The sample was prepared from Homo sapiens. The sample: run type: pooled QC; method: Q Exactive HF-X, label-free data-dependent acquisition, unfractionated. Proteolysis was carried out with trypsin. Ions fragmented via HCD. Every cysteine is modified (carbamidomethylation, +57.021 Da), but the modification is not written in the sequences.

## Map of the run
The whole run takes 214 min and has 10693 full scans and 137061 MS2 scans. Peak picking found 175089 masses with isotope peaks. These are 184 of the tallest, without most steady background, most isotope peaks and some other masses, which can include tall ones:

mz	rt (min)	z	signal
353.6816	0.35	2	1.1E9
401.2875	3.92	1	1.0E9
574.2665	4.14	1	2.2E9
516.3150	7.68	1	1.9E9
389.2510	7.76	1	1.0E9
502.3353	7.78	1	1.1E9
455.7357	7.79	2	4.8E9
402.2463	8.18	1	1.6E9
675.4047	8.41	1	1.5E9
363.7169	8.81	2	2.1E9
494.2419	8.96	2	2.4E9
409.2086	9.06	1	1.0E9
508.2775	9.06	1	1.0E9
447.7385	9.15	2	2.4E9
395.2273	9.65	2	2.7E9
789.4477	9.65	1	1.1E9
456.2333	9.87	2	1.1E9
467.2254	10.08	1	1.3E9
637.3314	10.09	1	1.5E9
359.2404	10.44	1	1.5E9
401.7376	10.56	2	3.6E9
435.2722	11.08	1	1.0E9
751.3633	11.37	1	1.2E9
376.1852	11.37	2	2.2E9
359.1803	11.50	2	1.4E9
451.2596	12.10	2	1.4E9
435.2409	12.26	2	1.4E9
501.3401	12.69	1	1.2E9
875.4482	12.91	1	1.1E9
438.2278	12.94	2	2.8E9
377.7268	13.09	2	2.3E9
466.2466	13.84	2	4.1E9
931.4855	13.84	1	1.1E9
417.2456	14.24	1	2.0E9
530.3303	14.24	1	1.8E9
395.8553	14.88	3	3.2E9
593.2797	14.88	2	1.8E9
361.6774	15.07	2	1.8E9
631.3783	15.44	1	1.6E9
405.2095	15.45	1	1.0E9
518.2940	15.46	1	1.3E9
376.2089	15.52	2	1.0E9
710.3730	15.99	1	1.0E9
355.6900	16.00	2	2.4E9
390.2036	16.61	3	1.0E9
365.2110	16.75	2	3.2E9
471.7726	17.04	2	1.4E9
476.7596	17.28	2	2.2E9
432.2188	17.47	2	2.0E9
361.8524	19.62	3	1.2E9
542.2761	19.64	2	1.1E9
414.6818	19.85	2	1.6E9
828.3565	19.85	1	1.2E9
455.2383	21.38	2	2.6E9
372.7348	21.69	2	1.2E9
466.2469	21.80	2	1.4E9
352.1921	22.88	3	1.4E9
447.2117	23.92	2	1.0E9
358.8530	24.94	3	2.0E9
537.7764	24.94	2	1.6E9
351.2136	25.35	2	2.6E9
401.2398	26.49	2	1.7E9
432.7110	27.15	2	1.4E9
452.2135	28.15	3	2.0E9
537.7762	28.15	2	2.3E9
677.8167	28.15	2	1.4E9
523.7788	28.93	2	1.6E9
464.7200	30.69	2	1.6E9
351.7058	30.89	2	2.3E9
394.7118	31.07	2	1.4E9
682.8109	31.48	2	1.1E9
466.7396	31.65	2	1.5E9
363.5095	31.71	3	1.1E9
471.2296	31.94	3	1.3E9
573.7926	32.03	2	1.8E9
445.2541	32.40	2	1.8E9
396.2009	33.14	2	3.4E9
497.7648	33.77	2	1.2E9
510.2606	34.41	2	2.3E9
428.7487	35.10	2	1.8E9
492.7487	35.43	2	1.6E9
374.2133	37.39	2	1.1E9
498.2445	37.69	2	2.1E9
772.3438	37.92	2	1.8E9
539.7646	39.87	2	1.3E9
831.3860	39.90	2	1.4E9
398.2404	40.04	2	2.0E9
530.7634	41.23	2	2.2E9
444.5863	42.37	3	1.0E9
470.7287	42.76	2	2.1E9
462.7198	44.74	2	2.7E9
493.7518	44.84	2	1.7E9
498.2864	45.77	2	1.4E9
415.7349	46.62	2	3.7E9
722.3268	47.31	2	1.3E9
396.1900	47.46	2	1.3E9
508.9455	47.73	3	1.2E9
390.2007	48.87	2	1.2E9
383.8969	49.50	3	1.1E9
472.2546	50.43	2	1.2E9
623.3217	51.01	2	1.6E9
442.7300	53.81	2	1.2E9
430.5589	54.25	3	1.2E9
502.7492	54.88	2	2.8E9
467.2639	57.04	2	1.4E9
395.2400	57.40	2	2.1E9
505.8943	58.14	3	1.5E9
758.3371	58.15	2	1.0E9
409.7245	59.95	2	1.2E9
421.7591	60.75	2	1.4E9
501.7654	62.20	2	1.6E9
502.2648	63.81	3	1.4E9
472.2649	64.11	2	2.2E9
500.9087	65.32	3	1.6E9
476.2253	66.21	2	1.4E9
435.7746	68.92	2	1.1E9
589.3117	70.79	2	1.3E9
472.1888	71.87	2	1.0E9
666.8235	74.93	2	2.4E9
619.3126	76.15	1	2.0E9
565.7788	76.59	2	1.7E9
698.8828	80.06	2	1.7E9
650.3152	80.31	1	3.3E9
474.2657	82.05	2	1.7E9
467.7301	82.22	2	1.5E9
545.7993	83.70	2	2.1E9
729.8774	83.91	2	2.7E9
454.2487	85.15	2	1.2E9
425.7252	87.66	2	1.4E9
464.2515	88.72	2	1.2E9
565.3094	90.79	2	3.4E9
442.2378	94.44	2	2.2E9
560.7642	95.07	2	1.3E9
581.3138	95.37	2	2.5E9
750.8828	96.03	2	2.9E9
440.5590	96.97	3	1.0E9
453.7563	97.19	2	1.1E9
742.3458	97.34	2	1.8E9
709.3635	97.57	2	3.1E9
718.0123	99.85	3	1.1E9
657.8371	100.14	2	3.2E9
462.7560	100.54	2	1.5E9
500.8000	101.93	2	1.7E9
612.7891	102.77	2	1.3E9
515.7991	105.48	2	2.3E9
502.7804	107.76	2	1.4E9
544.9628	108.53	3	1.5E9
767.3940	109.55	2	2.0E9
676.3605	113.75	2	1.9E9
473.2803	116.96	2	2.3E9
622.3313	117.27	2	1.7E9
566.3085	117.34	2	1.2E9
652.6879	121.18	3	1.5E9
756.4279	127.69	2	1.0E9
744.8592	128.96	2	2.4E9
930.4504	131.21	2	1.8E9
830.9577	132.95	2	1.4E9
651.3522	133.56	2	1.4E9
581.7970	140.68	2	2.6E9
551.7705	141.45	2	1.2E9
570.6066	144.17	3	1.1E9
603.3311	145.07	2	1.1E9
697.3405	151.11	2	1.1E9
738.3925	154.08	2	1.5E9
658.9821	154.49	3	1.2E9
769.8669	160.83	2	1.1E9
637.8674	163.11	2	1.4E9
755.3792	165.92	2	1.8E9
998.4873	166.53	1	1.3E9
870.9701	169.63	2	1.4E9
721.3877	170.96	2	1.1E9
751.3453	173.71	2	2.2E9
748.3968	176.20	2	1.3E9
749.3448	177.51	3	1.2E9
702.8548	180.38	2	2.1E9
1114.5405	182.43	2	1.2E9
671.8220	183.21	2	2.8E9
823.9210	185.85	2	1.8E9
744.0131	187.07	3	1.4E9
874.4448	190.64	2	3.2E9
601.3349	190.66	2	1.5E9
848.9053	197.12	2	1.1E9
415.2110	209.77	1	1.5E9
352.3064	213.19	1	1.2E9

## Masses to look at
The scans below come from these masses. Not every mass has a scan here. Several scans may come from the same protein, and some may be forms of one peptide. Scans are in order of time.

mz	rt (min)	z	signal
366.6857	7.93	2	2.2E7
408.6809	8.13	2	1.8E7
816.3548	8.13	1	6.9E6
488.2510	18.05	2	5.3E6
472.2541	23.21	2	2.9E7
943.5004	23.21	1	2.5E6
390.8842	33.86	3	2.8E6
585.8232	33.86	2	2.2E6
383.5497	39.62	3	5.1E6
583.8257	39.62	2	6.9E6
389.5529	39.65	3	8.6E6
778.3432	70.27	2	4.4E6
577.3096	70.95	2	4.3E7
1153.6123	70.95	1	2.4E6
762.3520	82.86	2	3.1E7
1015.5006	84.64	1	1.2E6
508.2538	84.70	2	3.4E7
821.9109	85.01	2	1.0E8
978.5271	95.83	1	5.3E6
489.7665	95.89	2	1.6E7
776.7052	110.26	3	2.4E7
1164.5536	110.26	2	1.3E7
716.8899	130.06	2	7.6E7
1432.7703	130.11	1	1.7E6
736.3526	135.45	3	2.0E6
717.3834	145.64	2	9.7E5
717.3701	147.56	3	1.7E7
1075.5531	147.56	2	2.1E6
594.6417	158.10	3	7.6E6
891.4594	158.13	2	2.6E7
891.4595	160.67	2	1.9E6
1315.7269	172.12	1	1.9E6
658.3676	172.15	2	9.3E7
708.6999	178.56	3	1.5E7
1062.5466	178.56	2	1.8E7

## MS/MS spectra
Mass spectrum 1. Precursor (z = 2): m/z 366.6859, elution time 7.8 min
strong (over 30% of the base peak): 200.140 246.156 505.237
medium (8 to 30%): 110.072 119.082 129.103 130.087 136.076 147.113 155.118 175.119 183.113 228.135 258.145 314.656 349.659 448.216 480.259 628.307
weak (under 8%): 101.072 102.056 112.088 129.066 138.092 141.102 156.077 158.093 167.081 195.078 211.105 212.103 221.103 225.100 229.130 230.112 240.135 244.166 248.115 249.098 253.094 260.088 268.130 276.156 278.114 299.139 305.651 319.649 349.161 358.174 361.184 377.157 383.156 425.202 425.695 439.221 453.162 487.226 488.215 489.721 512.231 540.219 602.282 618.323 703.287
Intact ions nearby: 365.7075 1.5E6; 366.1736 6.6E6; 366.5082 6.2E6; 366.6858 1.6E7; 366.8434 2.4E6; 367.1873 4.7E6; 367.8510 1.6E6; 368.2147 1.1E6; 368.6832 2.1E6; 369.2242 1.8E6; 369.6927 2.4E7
Call: NLGSDAR
Confidence: confident
Peak annotations: 505.237 = y5 | 246.156 = y2 | 200.140 = a2 | 175.119 = y1 | 228.135 = b2 | 258.145 = internal-LGS | 448.216 = y4 | 618.323 = y6 | 229.130 = y2-NH3 | 361.184 = y3 | 158.093 = y1-NH3 | 487.226 = y5-H2O | 240.135 = internal-LGS-H2O | 488.215 = y5-NH3 | 211.105 = b2-NH3 | 112.088 = imm(R-NH3) | 268.130 = b3-NH3 | 260.088 = internal-GSD | 358.174 = precursor-NH3++

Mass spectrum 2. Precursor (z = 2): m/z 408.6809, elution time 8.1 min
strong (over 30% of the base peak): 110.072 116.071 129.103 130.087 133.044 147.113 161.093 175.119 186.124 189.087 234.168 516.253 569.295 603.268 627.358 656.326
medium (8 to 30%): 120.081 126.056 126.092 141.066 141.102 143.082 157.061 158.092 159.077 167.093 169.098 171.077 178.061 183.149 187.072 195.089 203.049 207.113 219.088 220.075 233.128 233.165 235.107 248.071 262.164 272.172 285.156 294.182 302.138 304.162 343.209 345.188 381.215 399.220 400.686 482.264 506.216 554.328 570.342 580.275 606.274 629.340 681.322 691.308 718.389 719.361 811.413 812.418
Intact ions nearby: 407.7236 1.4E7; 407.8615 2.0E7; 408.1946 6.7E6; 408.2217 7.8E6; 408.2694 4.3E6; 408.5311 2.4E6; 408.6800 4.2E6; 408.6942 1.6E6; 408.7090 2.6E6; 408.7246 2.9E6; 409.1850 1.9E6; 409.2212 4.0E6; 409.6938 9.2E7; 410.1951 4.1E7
Call: CSSTSFK
Confidence: confident
Peak annotations: 147.113 = y1 | 129.103 = y1-H2O | 130.087 = y1-NH3 | 133.044 = a1 | 569.295 = y5 | 656.326 = y6 | 220.075 = a2 | 120.081 = imm(F) | 381.215 = y3 | 294.182 = y2 | 482.264 = y4 | 248.071 = b2

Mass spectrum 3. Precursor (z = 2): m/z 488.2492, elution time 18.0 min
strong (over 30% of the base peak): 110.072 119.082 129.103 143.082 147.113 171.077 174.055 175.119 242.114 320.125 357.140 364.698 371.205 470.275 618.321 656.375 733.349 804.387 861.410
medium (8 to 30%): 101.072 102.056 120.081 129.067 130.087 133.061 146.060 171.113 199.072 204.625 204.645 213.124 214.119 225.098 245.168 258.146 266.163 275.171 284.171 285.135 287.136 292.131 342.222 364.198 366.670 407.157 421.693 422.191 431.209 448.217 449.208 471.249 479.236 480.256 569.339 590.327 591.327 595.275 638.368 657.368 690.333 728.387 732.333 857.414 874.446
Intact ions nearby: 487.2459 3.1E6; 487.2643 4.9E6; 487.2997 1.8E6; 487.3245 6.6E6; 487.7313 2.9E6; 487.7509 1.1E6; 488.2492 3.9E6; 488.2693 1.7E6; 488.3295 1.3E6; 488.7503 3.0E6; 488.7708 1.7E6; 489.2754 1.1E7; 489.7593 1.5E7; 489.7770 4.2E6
Call: TW(+31.99)SVVSHK
Confidence: probable
Peak annotations: 656.375 = y6 | 110.072 = imm(H) | 147.113 = y1 | 129.103 = y1-H2O | 470.275 = y4 | 320.125 = b2 | 371.205 = y3 | 130.087 = y1-NH3 | 284.171 = y2 | 569.339 = y5 | 407.157 = b3 | 874.446 = y7 | 266.163 = y2-H2O | 638.368 = y6-H2O | 857.414 = y7-NH3 | 292.131 = a2

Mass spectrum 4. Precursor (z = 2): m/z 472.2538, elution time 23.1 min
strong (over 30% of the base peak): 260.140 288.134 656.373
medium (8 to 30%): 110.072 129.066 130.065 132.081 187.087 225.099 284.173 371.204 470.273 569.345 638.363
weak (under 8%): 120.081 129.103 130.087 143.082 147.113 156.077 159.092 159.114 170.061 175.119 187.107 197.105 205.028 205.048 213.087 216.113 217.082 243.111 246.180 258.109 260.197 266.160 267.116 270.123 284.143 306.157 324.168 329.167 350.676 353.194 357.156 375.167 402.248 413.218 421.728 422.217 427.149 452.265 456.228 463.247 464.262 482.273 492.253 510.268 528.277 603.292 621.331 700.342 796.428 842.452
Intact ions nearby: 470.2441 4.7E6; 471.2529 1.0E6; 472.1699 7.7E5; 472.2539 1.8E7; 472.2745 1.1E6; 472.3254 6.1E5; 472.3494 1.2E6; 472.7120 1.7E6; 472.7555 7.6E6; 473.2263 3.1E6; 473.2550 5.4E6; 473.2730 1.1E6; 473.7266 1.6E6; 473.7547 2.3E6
Relative to scan 3, the neutral mass is about 31.99 Da lighter. Shared peaks include scan 3's y1, y2, y3, y4, y5 and y6. Moved by the same mass: scan 3's b2 to 288.134, b3 to 375.167, y7 to 842.452.
Call: TWSVVSHK
Confidence: confident
Peak annotations: 656.373 = y6 | 260.140 = a2 | 288.134 = b2 | 371.204 = y3 | 470.273 = y4 | 284.173 = y2 | 569.345 = y5 | 225.099 = internal-SH | 110.072 = imm(H) | 638.363 = y6-H2O | 147.113 = y1 | 159.092 = imm(W) | 266.160 = y2-H2O | 413.218 = y7-NH3++ | 129.103 = y1-H2O | 130.087 = y1-NH3 | 421.728 = y7++ | 842.452 = y7 | 463.247 = precursor-H2O++ | 357.156 = b3-H2O | 353.194 = y3-H2O | 375.167 = b3 | 197.105 = internal-SH-CO | 270.123 = b2-H2O | 187.107 = internal-SV | 456.228 = b4-H2O | 452.265 = y4-H2O | 159.114 = internal-SV-CO | 306.157 = internal-VSH-H2O | 324.168 = internal-VSH

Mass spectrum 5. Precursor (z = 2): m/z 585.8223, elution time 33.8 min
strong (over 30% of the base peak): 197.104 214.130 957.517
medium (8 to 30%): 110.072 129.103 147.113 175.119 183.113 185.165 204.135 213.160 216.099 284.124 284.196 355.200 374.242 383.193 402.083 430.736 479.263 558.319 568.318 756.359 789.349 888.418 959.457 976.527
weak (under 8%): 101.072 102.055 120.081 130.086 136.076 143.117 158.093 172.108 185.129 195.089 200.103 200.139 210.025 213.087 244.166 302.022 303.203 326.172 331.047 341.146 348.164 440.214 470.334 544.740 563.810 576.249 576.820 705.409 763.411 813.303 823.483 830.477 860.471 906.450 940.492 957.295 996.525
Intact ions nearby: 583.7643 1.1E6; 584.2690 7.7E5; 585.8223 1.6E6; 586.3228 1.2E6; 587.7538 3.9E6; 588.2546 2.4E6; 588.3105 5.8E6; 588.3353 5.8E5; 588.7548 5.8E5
Call: GRPPPTVTW(+3.99)R
Confidence: probable
Peak annotations: 957.517 = y8 | 197.104 = b2-NH3 | 214.130 = b2 | 175.119 = y1 | 479.263 = y8++ | 430.736 = y7++ | 996.525 = b9 | 348.164 = y2-NH3 | 576.820 = precursor-H2O++ | 940.492 = y8-NH3 | 860.471 = y7 | 705.409 = b7 | 158.093 = y1-NH3 | 763.411 = y6

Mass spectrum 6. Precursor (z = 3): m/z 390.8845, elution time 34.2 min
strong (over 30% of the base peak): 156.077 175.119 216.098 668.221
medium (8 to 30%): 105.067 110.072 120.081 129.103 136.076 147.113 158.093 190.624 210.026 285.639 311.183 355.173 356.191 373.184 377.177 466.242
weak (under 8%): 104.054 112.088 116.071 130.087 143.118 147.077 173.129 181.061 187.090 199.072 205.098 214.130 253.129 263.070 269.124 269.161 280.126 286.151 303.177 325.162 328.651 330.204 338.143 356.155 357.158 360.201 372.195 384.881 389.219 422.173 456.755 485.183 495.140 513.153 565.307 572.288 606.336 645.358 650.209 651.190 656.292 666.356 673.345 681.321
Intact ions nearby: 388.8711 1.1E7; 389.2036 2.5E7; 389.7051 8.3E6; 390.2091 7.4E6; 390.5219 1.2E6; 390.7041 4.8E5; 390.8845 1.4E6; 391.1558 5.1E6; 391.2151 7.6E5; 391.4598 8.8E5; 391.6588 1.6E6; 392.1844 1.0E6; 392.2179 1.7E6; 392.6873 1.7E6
Call: GRPPPTVTW(+3.99)R
Confidence: probable
Peak annotations: 175.119 = y1 | 466.242 = y3 | 158.093 = y1-NH3 | 311.183 = b3 | 112.088 = imm(R-NH3) | 565.307 = y4 | 214.130 = b2 | 384.881 = precursor-H2O+++ | 666.356 = y5 | 606.336 = b6

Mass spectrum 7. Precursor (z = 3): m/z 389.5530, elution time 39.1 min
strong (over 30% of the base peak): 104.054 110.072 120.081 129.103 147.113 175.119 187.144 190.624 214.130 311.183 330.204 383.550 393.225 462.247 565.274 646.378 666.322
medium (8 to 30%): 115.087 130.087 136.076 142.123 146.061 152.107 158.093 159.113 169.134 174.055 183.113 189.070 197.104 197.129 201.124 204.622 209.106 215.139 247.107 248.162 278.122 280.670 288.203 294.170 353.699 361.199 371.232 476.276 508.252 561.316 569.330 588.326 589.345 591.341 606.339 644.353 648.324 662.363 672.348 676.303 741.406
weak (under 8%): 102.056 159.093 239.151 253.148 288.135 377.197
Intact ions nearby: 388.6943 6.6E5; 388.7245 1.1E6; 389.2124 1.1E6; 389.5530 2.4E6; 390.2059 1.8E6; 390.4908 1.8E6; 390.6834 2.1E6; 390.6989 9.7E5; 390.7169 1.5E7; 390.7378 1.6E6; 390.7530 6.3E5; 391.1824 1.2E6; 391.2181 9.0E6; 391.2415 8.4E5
Compared with scan 6, this peptide measures about 3.99 Da lighter. Recurring here: that scan's b2, b3, b6 and y1. Moved by the same mass: that scan's y3 to 462.247, y4 to 561.316, y5 to 662.363.
Call: GRPPPTVTWR
Confidence: confident
Peak annotations: 462.247 = y3 | 175.119 = y1 | 311.183 = b3 | 383.550 = precursor-H2O+++ | 214.130 = b2 | 561.316 = y4 | 361.199 = y2 | 197.104 = b2-NH3 | 588.326 = b6-H2O | 606.339 = b6 | 204.622 = b4++ | 741.406 = y6-H2O | 662.363 = y5 | 158.093 = y1-NH3 | 644.353 = y5-H2O | 159.093 = imm(W) | 253.148 = b5++

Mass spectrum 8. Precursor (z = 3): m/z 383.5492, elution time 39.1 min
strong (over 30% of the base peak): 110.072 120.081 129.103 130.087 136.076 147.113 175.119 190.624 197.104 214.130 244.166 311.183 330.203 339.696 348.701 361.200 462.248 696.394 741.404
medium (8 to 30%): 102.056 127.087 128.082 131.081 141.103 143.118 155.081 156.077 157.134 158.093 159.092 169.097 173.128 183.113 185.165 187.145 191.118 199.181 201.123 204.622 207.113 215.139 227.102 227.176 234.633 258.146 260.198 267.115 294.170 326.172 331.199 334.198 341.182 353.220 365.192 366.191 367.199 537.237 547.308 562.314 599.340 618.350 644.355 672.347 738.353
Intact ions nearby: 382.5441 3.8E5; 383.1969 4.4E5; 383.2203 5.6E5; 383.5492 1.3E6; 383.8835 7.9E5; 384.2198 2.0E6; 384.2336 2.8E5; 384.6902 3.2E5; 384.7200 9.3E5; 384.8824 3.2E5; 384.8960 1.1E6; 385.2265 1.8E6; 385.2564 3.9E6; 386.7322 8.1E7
Compared with scan 7, the neutral mass is about 18.01 Da lighter. Shared peaks include scan 7's b2, b3, b4++, y1, y2 and y3. Shifted by that mass: scan 7's y5 to 644.355.
Call: GRPPPT(-18.01)VTWR
Confidence: probable
Peak annotations: 311.183 = b3 | 462.248 = y3 | 175.119 = y1 | 214.130 = b2 | 197.104 = b2-NH3 | 361.200 = y2 | 741.404 = y6 | 159.092 = imm(W) | 644.355 = y5 | 158.093 = y1-NH3 | 204.622 = b4++

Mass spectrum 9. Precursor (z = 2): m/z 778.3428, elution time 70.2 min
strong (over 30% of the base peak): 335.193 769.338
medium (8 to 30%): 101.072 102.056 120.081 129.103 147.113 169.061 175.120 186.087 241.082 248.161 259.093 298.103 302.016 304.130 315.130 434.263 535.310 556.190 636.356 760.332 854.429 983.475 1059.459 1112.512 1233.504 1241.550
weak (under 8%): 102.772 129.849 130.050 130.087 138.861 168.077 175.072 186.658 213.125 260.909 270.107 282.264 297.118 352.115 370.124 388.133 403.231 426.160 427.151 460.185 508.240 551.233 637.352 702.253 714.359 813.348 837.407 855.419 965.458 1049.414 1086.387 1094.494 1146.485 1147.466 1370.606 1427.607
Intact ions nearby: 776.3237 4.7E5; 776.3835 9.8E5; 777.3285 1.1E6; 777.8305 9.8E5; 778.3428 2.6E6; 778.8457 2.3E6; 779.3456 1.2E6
Call: QGEEEEW(+31.99)TTVSTK
Confidence: probable
Peak annotations: 769.338 = precursor-H2O++ | 335.193 = y3 | 983.475 = y8 | 298.103 = b3-NH3 | 1112.512 = y9 | 854.429 = y7 | 636.356 = y6 | 241.082 = internal-EE-H2O | 434.263 = y4 | 102.056 = imm(E) | 535.310 = y5 | 259.093 = internal-EE | 248.161 = y2 | 147.113 = y1 | 1241.550 = y10 | 315.130 = b3 | 169.061 = b2-NH3 | 129.103 = y1-H2O | 186.087 = b2 | 101.072 = a1 | 556.190 = b5-NH3 | 426.160 = b4-H2O | 965.458 = y8-H2O | 427.151 = b4-NH3 | 297.118 = b3-H2O | 130.087 = y1-NH3 | 168.077 = b2-H2O | 1427.607 = y12 | 1370.606 = y11 | 388.133 = internal-EEE | 1094.494 = y9-H2O | 837.407 = y7-NH3 | 370.124 = internal-EEE-H2O | 702.253 = b6

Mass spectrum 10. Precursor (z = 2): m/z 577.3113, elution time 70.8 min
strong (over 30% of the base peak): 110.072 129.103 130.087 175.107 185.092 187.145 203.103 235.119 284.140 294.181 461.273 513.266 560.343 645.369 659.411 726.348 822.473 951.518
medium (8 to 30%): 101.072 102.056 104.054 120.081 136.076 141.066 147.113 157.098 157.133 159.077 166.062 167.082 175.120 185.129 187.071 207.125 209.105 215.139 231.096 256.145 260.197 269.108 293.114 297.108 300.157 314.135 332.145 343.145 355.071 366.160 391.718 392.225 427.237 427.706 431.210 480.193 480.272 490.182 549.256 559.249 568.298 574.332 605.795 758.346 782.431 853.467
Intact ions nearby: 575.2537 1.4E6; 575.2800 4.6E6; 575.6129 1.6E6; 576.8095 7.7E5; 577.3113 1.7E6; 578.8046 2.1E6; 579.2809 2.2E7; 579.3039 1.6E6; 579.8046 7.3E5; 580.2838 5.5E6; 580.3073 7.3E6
Call: TTEYVVSNLK
Confidence: confident
Peak annotations: 185.092 = b2-H2O | 951.518 = y8 | 130.087 = y1-NH3 | 822.473 = y7 | 560.343 = y5 | 129.103 = y1-H2O | 461.273 = y4 | 659.411 = y6 | 203.103 = b2 | 175.107 = a2 | 147.113 = y1 | 314.135 = b3-H2O | 136.076 = imm(Y) | 102.056 = imm(E) | 260.197 = y2 | 332.145 = b3

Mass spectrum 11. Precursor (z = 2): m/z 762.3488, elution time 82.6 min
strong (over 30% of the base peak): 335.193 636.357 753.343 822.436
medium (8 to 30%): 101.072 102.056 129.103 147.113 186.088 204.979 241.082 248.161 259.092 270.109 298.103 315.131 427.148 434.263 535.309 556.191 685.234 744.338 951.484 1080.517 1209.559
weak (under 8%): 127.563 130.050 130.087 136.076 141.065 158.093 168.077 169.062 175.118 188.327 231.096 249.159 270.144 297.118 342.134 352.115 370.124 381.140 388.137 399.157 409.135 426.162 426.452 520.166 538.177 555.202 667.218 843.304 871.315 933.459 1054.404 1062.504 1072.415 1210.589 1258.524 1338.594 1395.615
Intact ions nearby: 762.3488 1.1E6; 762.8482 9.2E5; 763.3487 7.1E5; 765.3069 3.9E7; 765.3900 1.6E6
Compared with scan 9, this peptide measures about 31.99 Da lighter. The peaks in common include that scan's b2, b3, y1, y2, y3, y4, y5 and y6. Moved by the same mass: that scan's y7 to 822.436, y8 to 951.484, y9 to 1080.517, y10 to 1209.559, y11 to 1338.594.
Call: QGEEEEWTTVSTK
Confidence: confident
Peak annotations: 753.343 = precursor-H2O++ | 335.193 = y3 | 822.436 = y7 | 636.357 = y6 | 951.484 = y8 | 1080.517 = y9 | 259.092 = internal-EE | 535.309 = y5 | 298.103 = b3-NH3 | 241.082 = internal-EE-H2O | 147.113 = y1 | 102.056 = imm(E) | 248.161 = y2 | 556.191 = b5-NH3 | 427.148 = b4-NH3 | 1209.559 = y10 | 186.088 = b2 | 434.263 = y4 | 315.131 = b3 | 129.103 = y1-H2O | 685.234 = b6-NH3 | 101.072 = a1 | 168.077 = b2-H2O | 555.202 = b5-H2O | 169.062 = b2-NH3 | 426.162 = b4-H2O | 370.124 = internal-EEE-H2O | 388.137 = internal-EEE | 933.459 = y8-H2O | 1338.594 = y11 | 871.315 = b7-NH3 | 130.087 = y1-NH3 | 1395.615 = y12 | 1062.504 = y9-H2O | 297.118 = b3-H2O | 1258.524 = b11-H2O | 1072.415 = b9-H2O | 158.093 = a2 | 231.096 = internal-EE-CO

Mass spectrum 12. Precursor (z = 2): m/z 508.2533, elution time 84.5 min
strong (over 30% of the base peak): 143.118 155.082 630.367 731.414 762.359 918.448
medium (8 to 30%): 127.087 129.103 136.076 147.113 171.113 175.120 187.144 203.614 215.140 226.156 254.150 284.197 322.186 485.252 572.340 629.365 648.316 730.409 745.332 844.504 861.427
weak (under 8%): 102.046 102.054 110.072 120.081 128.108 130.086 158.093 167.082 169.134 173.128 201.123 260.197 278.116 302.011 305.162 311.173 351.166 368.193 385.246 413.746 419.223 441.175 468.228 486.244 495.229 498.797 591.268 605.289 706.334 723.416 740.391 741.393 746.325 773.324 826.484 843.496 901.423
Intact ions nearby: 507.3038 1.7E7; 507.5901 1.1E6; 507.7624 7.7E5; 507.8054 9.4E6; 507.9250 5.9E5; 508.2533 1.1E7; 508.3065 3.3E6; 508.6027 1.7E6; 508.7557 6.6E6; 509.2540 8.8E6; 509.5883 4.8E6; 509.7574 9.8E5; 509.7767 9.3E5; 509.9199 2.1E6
Call: PGVNYYFR
Confidence: confident
Peak annotations: 918.448 = y7 | 155.082 = b2 | 762.359 = y5 | 861.427 = y6 | 648.316 = y4 | 485.252 = y3 | 254.150 = b3 | 127.087 = a2 | 175.120 = y1 | 136.076 = imm(Y) | 226.156 = a3 | 322.186 = y2 | 745.332 = y5-NH3 | 901.423 = y7-NH3 | 441.175 = internal-NYY | 368.193 = b4 | 305.162 = y2-NH3 | 120.081 = imm(F) | 468.228 = y3-NH3 | 351.166 = b4-NH3 | 158.093 = y1-NH3 | 278.116 = internal-NY

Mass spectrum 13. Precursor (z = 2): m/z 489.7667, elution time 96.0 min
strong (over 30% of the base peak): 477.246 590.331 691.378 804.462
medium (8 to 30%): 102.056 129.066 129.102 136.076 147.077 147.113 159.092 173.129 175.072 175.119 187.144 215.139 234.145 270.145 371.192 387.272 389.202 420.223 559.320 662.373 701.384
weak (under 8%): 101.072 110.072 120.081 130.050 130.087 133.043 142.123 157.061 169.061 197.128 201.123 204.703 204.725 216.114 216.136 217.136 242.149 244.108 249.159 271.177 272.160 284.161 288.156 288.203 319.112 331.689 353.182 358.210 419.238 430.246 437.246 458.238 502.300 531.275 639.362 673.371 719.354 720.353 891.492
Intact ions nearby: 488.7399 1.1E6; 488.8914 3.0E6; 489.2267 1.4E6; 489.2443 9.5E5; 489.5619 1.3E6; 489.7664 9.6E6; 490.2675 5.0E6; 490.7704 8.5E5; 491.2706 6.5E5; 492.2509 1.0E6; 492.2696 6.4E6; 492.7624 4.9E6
Call: SSITLGWSK
Confidence: confident
Peak annotations: 691.378 = y6 | 477.246 = y4 | 590.331 = y5 | 804.462 = y7 | 147.077 = a2 | 175.072 = b2 | 234.145 = y2 | 215.139 = internal-IT | 270.145 = b3-H2O | 187.144 = internal-IT-CO | 159.092 = imm(W) | 173.129 = internal-SI-CO | 420.223 = y3 | 147.113 = y1 | 129.102 = y1-H2O | 371.192 = b4-H2O | 389.202 = b4 | 216.136 = y2-H2O | 458.238 = internal-TLGW | 673.371 = y6-H2O | 244.108 = internal-GW | 130.087 = y1-NH3 | 157.061 = b2-H2O | 891.492 = y8 | 437.246 = y8-H2O++ | 197.128 = internal-IT-H2O | 216.114 = internal-GW-CO | 201.123 = internal-SI | 272.160 = internal-TLG | 288.156 = b3

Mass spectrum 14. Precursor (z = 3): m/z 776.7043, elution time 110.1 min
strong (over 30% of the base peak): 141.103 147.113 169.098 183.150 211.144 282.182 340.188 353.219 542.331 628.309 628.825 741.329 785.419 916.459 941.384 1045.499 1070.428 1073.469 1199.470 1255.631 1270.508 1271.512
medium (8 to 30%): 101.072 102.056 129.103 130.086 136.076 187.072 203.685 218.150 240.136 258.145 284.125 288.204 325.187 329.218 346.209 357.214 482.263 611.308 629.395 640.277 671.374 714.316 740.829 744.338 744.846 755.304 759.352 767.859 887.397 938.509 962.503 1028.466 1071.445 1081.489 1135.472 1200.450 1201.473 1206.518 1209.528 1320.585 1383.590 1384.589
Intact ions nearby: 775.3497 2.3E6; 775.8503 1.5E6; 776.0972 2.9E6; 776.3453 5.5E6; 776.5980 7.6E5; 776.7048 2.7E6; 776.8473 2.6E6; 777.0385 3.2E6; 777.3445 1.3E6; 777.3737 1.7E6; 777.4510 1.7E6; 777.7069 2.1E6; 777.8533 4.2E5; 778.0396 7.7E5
Call: VSAVNCAGQGEPIEMNEPVQAK
Confidence: confident
Peak annotations: 183.150 = internal-PI-CO | 542.331 = y5 | 169.098 = b2-H2O | 1045.499 = y9 | 1255.631 = y11 | 211.144 = internal-PI | 916.459 = y8 | 741.329 = b8-H2O | 785.419 = y7 | 1073.469 = b11 | 340.188 = internal-EPI | 147.113 = y1 | 240.136 = b3-H2O | 887.397 = b9 | 325.187 = internal-PVQ | 258.145 = b3 | 284.125 = internal-GEP | 102.056 = imm(E) | 671.374 = y6 | 218.150 = y2 | 714.316 = internal-PIEMNE | 357.214 = b4 | 129.103 = y1-H2O | 346.209 = y3 | 101.072 = imm(Q) | 187.072 = internal-GE | 759.352 = b8 | 1028.466 = y9-NH3 | 329.218 = a4 | 130.086 = y1-NH3

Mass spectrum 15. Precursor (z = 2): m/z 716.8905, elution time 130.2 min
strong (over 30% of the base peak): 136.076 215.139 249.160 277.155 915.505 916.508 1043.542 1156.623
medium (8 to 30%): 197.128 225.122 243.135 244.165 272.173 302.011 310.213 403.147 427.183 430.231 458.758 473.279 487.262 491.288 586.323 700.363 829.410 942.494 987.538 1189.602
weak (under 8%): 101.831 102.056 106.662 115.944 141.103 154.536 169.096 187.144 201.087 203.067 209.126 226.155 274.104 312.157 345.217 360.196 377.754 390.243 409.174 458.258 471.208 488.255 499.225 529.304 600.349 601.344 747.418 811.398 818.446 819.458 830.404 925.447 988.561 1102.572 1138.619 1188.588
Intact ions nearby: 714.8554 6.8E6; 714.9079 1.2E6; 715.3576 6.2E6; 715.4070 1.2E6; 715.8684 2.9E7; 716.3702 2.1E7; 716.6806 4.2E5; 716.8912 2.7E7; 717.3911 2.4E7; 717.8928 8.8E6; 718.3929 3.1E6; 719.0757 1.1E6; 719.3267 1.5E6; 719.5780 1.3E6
Call: YILTIENGVGEPK
Confidence: confident
Peak annotations: 249.160 = a2 | 277.155 = b2 | 1156.623 = y11 | 1043.542 = y10 | 136.076 = imm(Y) | 215.139 = internal-LT | 829.410 = y8 | 1189.602 = b11 | 942.494 = y9 | 244.165 = y2 | 700.363 = y7 | 430.231 = y4 | 197.128 = internal-LT-H2O | 473.279 = b4-H2O | 491.288 = b4 | 586.323 = y6 | 390.243 = b3 | 811.398 = y8-H2O | 226.155 = y2-H2O | 187.144 = internal-LT-CO | 1138.619 = y11-H2O | 529.304 = y5 | 102.056 = imm(E)
Another precursor seems to contribute: ELSDAPAFISQPR (2+, m/z 715.87): 243.135 = b2 | 272.173 = y2 | 487.262 = y4 | 600.349 = y5 | 747.418 = y6 | 915.505 = y8

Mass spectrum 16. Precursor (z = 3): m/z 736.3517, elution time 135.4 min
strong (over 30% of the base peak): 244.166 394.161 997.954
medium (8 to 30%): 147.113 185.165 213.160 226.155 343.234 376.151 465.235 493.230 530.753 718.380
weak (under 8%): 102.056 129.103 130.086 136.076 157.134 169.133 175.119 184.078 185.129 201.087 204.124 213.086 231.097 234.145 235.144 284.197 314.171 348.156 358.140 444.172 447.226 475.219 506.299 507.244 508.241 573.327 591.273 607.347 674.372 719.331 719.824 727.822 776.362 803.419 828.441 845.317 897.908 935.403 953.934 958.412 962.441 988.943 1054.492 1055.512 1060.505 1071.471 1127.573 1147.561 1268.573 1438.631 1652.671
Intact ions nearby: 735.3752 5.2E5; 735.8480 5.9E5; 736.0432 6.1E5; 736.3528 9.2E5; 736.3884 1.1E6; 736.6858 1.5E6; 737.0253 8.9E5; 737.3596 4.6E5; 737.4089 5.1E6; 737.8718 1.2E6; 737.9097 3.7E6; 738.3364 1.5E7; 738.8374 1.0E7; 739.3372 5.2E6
Call: VLAENEIGIGEPCETTEPVK, carrying a sodium ion in place of a proton (+21.982 Da) at an undetermined site
Confidence: likely
Lower-ranked matches: VLAENEIGIGEPCETTEVPK with a sodium ion in place of a proton (+21.982 Da); the site is not settled - unlikely
Peak annotations for the leading candidate: 997.954 = y18++ | 185.165 = a2 | 213.160 = b2 | 343.234 = y3 | 530.753 = y9++ | 147.113 = y1 | 1060.505 = y9 | 962.441 = y17++ | 776.362 = y14++ | 129.103 = y1-H2O | 719.824 = y13++ | 897.908 = y16++ | 1147.561 = b11 | 1054.492 = y19++ | 130.086 = y1-NH3 | 314.171 = internal-LAE | 284.197 = b3 | 102.056 = imm(E) | 674.372 = y6 | 988.943 = y18-H2O++ | 1438.631 = y13 | 573.327 = y5 | 803.419 = y7 | 953.934 = y17-NH3++ | 444.172 = internal-AENE

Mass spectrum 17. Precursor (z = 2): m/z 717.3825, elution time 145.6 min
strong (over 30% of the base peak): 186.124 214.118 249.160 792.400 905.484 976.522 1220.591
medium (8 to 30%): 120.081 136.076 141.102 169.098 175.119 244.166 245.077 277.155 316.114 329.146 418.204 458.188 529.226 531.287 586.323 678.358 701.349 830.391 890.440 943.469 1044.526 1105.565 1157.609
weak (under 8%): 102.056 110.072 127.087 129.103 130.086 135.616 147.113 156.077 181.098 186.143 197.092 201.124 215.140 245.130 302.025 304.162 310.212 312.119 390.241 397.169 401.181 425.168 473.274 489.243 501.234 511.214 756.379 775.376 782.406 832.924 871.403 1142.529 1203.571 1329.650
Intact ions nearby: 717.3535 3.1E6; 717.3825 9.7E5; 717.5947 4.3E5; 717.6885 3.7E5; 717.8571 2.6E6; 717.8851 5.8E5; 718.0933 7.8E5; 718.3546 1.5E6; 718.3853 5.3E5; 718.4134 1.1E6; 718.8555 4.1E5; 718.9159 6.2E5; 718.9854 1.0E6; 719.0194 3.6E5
Against scan 15, this peptide measures about 0.98 Da heavier. The peaks in common include that scan's b2, b3, y2 and y6. Moved by the same mass: that scan's y7 to 701.349, y8 to 830.391, y9 to 943.469, y10 to 1044.526, y11 to 1157.609.
Call: YILTIEN(+0.98)GVGEPK
Confidence: confident
Peak annotations: 249.160 = a2 | 214.118 = internal-GVG | 136.076 = imm(Y) | 277.155 = b2 | 830.391 = y8 | 1157.609 = y11 | 1044.526 = y10 | 244.166 = y2 | 943.469 = y9 | 329.146 = internal-N(+0.98)GVG | 701.349 = y7 | 586.323 = y6 | 473.274 = b4-H2O | 147.113 = y1 | 129.103 = y1-H2O | 390.241 = b3 | 102.056 = imm(E) | 130.086 = y1-NH3

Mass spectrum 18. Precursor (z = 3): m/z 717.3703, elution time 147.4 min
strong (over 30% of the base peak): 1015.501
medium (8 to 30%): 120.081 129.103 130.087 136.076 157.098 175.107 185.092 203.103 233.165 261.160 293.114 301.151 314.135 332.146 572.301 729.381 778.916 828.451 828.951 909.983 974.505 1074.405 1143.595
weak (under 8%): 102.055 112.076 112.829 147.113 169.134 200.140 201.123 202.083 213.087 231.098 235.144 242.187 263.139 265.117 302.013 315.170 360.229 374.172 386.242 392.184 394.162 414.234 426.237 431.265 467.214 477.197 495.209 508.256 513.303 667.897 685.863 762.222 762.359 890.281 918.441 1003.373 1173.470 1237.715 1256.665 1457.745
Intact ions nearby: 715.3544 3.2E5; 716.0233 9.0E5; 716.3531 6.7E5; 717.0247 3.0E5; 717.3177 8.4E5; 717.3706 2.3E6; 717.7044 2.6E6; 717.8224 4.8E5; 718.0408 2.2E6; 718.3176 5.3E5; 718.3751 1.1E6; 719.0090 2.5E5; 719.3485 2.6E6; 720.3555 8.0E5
Against scan 10, the neutral mass is about 996.48 Da heavier. Recurring here: scan 10's b2 and b3. Moved by the same mass: that scan's y1 to 1143.595 (y9 here), y4 to 1457.745 (y12 here).
Call: TTEYVVSNLKPGVNYYFR
Confidence: confident
Peak annotations: 1015.501 = y8 | 185.092 = b2-H2O | 778.916 = y13++ | 129.103 = internal-GV-CO | 175.107 = a2 | 314.135 = b3-H2O | 203.103 = b2 | 729.381 = y12++ | 828.951 = y14++ isotope | 909.983 = y15++ | 828.451 = y14++ | 974.505 = y16++ | 332.146 = b3 | 136.076 = imm(Y) | 1143.595 = y9 | 157.098 = internal-GV | 301.151 = internal-VSN | 293.114 = internal-EY | 572.301 = y9++ | 120.081 = imm(F) | 202.083 = internal-SN | 495.209 = b4 | 508.256 = y8++ | 242.187 = internal-LK | 414.234 = internal-VSNL | 265.117 = internal-EY-CO | 263.139 = internal-YV | 102.055 = imm(E) | 231.098 = internal-TE | 918.441 = y7 | 477.197 = b4-H2O | 392.184 = internal-EYV | 762.359 = y5 | 374.172 = internal-EYV-H2O | 467.214 = a4 | 1457.745 = y12 | 394.162 = internal-TEY | 685.863 = y11++ | 213.087 = internal-TE-H2O | 235.144 = internal-YV-CO

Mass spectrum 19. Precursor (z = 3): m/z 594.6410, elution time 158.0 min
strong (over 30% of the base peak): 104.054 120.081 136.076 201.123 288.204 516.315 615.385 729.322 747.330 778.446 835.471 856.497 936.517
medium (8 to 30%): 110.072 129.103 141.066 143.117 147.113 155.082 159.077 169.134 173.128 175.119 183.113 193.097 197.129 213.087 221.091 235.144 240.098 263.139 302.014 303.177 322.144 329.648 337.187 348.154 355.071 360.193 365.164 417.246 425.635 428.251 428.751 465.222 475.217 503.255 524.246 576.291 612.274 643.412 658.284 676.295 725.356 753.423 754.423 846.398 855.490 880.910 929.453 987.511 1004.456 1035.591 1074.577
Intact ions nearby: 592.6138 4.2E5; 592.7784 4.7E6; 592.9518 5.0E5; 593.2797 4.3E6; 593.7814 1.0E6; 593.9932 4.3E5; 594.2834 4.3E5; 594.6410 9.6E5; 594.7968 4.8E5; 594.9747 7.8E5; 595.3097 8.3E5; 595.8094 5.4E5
Call: PVYDGGSAVTGYVVEIR
Confidence: confident
Peak annotations: 835.471 = y7 | 136.076 = imm(Y) | 936.517 = y8 | 516.315 = y4 | 615.385 = y5 | 747.330 = b8 | 288.204 = y2 | 778.446 = y6 | 729.322 = b8-H2O | 201.123 = internal-VT | 175.119 = y1 | 169.134 = a2 | 417.246 = y3 | 475.217 = b4 | 676.295 = b7 | 173.128 = internal-VT-CO | 658.284 = b7-H2O | 197.129 = b2 | 1004.456 = b11 | 159.077 = internal-SA | 846.398 = b9 | 235.144 = internal-VY-CO | 193.097 = internal-GY-CO | 360.193 = b3 | 1035.591 = y9 | 183.113 = internal-VT-H2O | 221.091 = internal-GY | 263.139 = internal-VY | 141.066 = internal-SA-H2O

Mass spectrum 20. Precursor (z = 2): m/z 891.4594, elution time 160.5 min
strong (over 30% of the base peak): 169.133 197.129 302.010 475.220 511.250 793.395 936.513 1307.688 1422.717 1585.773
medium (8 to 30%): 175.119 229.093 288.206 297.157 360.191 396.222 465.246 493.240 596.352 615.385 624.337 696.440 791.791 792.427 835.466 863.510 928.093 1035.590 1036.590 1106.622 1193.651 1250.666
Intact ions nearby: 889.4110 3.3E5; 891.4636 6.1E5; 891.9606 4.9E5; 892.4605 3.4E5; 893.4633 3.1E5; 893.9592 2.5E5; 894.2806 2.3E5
Same neutral mass as scan 19, at another charge, but 3 min later. The peaks in common include that scan's b3, b4, y1, y2, y5, y7, y8 and y9.
Call: PVYDGGSAVTGYVVEIR
Confidence: confident
Peak annotations: 197.129 = b2 | 169.133 = a2 | 936.513 = y8 | 1422.717 = y14 | 793.395 = y15++ | 1585.773 = y15 | 475.220 = b4 | 1307.688 = y13 | 835.466 = y7 | 360.191 = b3 | 1106.622 = y10 | 1036.590 = y9 isotope | 615.385 = y5 | 175.119 = y1 | 1193.651 = y11 | 1250.666 = y12 | 1035.590 = y9 | 288.206 = y2

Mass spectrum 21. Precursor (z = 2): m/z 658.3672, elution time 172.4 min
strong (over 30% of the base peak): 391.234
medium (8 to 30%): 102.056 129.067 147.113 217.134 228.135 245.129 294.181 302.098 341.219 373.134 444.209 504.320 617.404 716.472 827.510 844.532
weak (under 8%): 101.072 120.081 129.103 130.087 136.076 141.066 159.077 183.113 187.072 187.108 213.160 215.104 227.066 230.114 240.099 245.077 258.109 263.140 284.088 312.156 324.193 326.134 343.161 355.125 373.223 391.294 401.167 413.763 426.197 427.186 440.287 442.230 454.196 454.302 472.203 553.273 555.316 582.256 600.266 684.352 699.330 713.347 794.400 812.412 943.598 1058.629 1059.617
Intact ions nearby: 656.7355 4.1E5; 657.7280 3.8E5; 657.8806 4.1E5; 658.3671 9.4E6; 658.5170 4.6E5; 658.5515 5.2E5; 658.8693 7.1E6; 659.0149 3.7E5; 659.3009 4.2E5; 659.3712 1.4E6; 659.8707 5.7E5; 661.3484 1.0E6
Call: AGEDVQVLIPFK
Confidence: confident
Peak annotations: 391.234 = y3 | 504.320 = y4 | 844.532 = y7 | 373.134 = b4 | 147.113 = y1 | 716.472 = y6 | 129.067 = b2 | 245.129 = internal-PF | 444.209 = a5 | 302.098 = internal-GED | 294.181 = y2 | 102.056 = imm(E) | 617.404 = y5 | 827.510 = y7-NH3 | 341.219 = internal-QVL | 228.135 = internal-VQ | 217.134 = internal-PF-CO | 1058.629 = y9 | 258.109 = b3 | 187.072 = internal-GE | 245.077 = internal-ED | 812.412 = b8 | 120.081 = imm(F) | 472.203 = b5 | 129.103 = y1-H2O | 699.330 = b7 | 442.230 = internal-DVQV | 943.598 = y8 | 343.161 = internal-DVQ | 130.087 = y1-NH3 | 101.072 = a2 | 454.196 = b5-H2O | 600.266 = b6 | 355.125 = b4-H2O | 454.302 = internal-QVLI | 187.108 = internal-DV-CO | 373.223 = y3-H2O | 230.114 = a3 | 227.066 = internal-ED-H2O | 440.287 = internal-VQVL | 582.256 = b6-H2O | 794.400 = b8-H2O | 401.167 = internal-GEDV | 215.104 = internal-DV | 159.077 = internal-GE-CO | 284.088 = internal-GED-H2O | 213.160 = internal-VL | 240.099 = b3-H2O

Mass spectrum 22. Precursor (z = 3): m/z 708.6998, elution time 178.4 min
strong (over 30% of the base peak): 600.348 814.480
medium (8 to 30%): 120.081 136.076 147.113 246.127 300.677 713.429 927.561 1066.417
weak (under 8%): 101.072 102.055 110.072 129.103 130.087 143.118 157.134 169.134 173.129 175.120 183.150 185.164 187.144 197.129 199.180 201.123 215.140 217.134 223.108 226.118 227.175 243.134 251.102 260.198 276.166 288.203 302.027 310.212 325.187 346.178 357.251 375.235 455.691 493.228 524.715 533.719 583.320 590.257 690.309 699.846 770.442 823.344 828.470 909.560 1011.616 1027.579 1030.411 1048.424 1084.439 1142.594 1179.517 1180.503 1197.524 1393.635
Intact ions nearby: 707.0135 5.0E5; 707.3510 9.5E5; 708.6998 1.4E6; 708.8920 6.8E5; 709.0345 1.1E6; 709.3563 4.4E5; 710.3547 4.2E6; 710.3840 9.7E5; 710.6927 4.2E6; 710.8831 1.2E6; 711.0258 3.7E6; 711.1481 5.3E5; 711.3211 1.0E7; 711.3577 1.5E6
Call: YSIENTDSSSLLTIPQVTR
Confidence: confident
Peak annotations: 600.348 = y5 | 814.480 = y7 | 300.677 = y5++ | 927.561 = y8 | 713.429 = y6 | 136.076 = imm(Y) | 175.120 = y1 | 201.123 = internal-SI | 187.144 = internal-LT-CO | 173.129 = internal-SI-CO | 197.129 = internal-LT-H2O | 101.072 = imm(Q) | 215.140 = internal-LT | 1179.517 = b11-H2O | 226.118 = internal-PQ | 251.102 = b2 | 346.178 = b3-H2O | 199.180 = internal-LL-CO | 823.344 = b7 | 1393.635 = b13-H2O | 583.320 = y5-NH3 | 223.108 = a2 | 1197.524 = b11 | 325.187 = internal-PQV | 1084.439 = b10 | 243.134 = internal-IE | 227.175 = internal-LL | 909.560 = y8-H2O | 102.055 = imm(E) | 493.228 = b4 | 1180.503 = b11-NH3 | 690.309 = b6-H2O | 276.166 = y2 | 375.235 = y3

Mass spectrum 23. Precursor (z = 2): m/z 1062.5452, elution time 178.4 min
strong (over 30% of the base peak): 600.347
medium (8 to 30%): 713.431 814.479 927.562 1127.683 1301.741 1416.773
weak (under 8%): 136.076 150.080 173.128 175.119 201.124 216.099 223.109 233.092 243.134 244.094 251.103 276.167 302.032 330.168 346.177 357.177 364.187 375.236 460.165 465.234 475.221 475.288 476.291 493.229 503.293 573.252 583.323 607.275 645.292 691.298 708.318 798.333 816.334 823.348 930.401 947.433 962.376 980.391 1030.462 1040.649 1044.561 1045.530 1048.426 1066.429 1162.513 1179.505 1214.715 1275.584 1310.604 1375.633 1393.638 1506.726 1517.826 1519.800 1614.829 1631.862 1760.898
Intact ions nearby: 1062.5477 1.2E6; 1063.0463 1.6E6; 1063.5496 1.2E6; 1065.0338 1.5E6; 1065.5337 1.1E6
Same neutral mass as scan 22, at another charge and at about the same time. Shared peaks include scan 22's b7, y1, y2, y3, y5, y6, y7 and y8.
Call: YSIENTDSSSLLTIPQVTR
Confidence: confident
Peak annotations: 600.347 = y5 | 814.479 = y7 | 927.562 = y8 | 713.431 = y6 | 1416.773 = y13 | 1301.741 = y12 | 1127.683 = y10 | 1214.715 = y11 | 1631.862 = y15 | 1517.826 = y14 | 346.177 = b3-H2O | 1040.649 = y9 | 251.103 = b2 | 276.167 = y2 | 175.119 = y1 | 1760.898 = y16 | 493.229 = b4 | 136.076 = imm(Y) | 823.348 = b7 | 375.236 = y3 | 1393.638 = b13-H2O | 357.177 = internal-IEN | 583.323 = y5-NH3 | 243.134 = internal-IE | 691.298 = b6-NH3 | 607.275 = b5 | 201.124 = internal-SI | 503.293 = y4 | 244.094 = internal-EN | 708.318 = b6 | 216.099 = internal-NT | 1066.429 = b10-H2O | 364.187 = b3 | 1506.726 = b14-H2O | 1614.829 = y15-NH3 | 465.234 = a4 | 475.221 = b4-H2O | 233.092 = b2-H2O | 980.391 = b9-NH3 | 173.128 = internal-SI-CO | 1310.604 = b12 | 223.109 = a2 | 460.165 = internal-ENTD | 330.168 = internal-SIE

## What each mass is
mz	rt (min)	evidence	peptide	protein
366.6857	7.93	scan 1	NLGSDAR	TTN
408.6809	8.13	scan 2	CSSTSFK	TTN
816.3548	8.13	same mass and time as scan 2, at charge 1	CSSTSFK	TTN
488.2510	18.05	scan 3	TW(+31.99)SVVSHK	TTN
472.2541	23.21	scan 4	TWSVVSHK	TTN
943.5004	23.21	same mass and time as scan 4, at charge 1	TWSVVSHK	TTN
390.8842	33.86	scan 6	GRPPPTVTW(+3.99)R	TTN (or a close relative)
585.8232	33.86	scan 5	GRPPPTVTW(+3.99)R	TTN (or a close relative)
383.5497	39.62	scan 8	GRPPPT(-18.01)VTWR	TTN (or a close relative)
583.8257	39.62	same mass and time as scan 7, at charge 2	GRPPPTVTWR	TTN (or a close relative)
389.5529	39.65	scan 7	GRPPPTVTWR	TTN (or a close relative)
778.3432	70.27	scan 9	QGEEEEW(+31.99)TTVSTK	TTN
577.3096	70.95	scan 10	TTEYVVSNLK	TTN
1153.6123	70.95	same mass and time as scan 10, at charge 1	TTEYVVSNLK	TTN
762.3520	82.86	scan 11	QGEEEEWTTVSTK	TTN
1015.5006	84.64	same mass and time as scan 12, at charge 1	PGVNYYFR	TTN
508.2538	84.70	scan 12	PGVNYYFR	TTN
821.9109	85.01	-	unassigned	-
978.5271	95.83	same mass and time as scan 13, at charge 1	SSITLGWSK	TTN
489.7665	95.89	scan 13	SSITLGWSK	TTN
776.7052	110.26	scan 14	VSAVNCAGQGEPIEMNEPVQAK	TTN
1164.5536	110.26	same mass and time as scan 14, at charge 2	VSAVNCAGQGEPIEMNEPVQAK	TTN
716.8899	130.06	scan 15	YILTIENGVGEPK	TTN
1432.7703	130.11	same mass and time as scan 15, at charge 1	YILTIENGVGEPK	TTN
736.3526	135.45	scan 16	VLAENEIGIGEPCETTEPVK and a sodium ion in place of a proton (+21.982 Da), position not fixed by the fragments (uncertain)	TTN, if the peptide is right
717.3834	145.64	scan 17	YILTIEN(+0.98)GVGEPK	TTN
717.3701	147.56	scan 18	TTEYVVSNLKPGVNYYFR	TTN
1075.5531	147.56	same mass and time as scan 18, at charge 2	TTEYVVSNLKPGVNYYFR	TTN
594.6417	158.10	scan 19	PVYDGGSAVTGYVVEIR	TTN
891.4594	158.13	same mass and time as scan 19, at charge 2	PVYDGGSAVTGYVVEIR	TTN
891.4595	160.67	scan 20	PVYDGGSAVTGYVVEIR	TTN
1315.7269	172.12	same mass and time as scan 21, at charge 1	AGEDVQVLIPFK	TTN
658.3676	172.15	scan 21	AGEDVQVLIPFK	TTN
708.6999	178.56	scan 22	YSIENTDSSSLLTIPQVTR	TTN
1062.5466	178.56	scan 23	YSIENTDSSSLLTIPQVTR	TTN

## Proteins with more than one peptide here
- Scans 1, 2, 3, 4, 5, 6, 7, 8, 9, 10, 11, 12, 13, 14, 15, 17, 18, 19, 20, 21, 22 and 23: 14 peptides of Titin (TTN, Q8WZ42). These scans cover residues 28108-28146, 28151-28190, 28212-28233, 28238-28263, 28269-28281 and 28338-28352 of its 34350 residues. 1 of the peptides could also come from a close relative. Scan 16 may belong here too.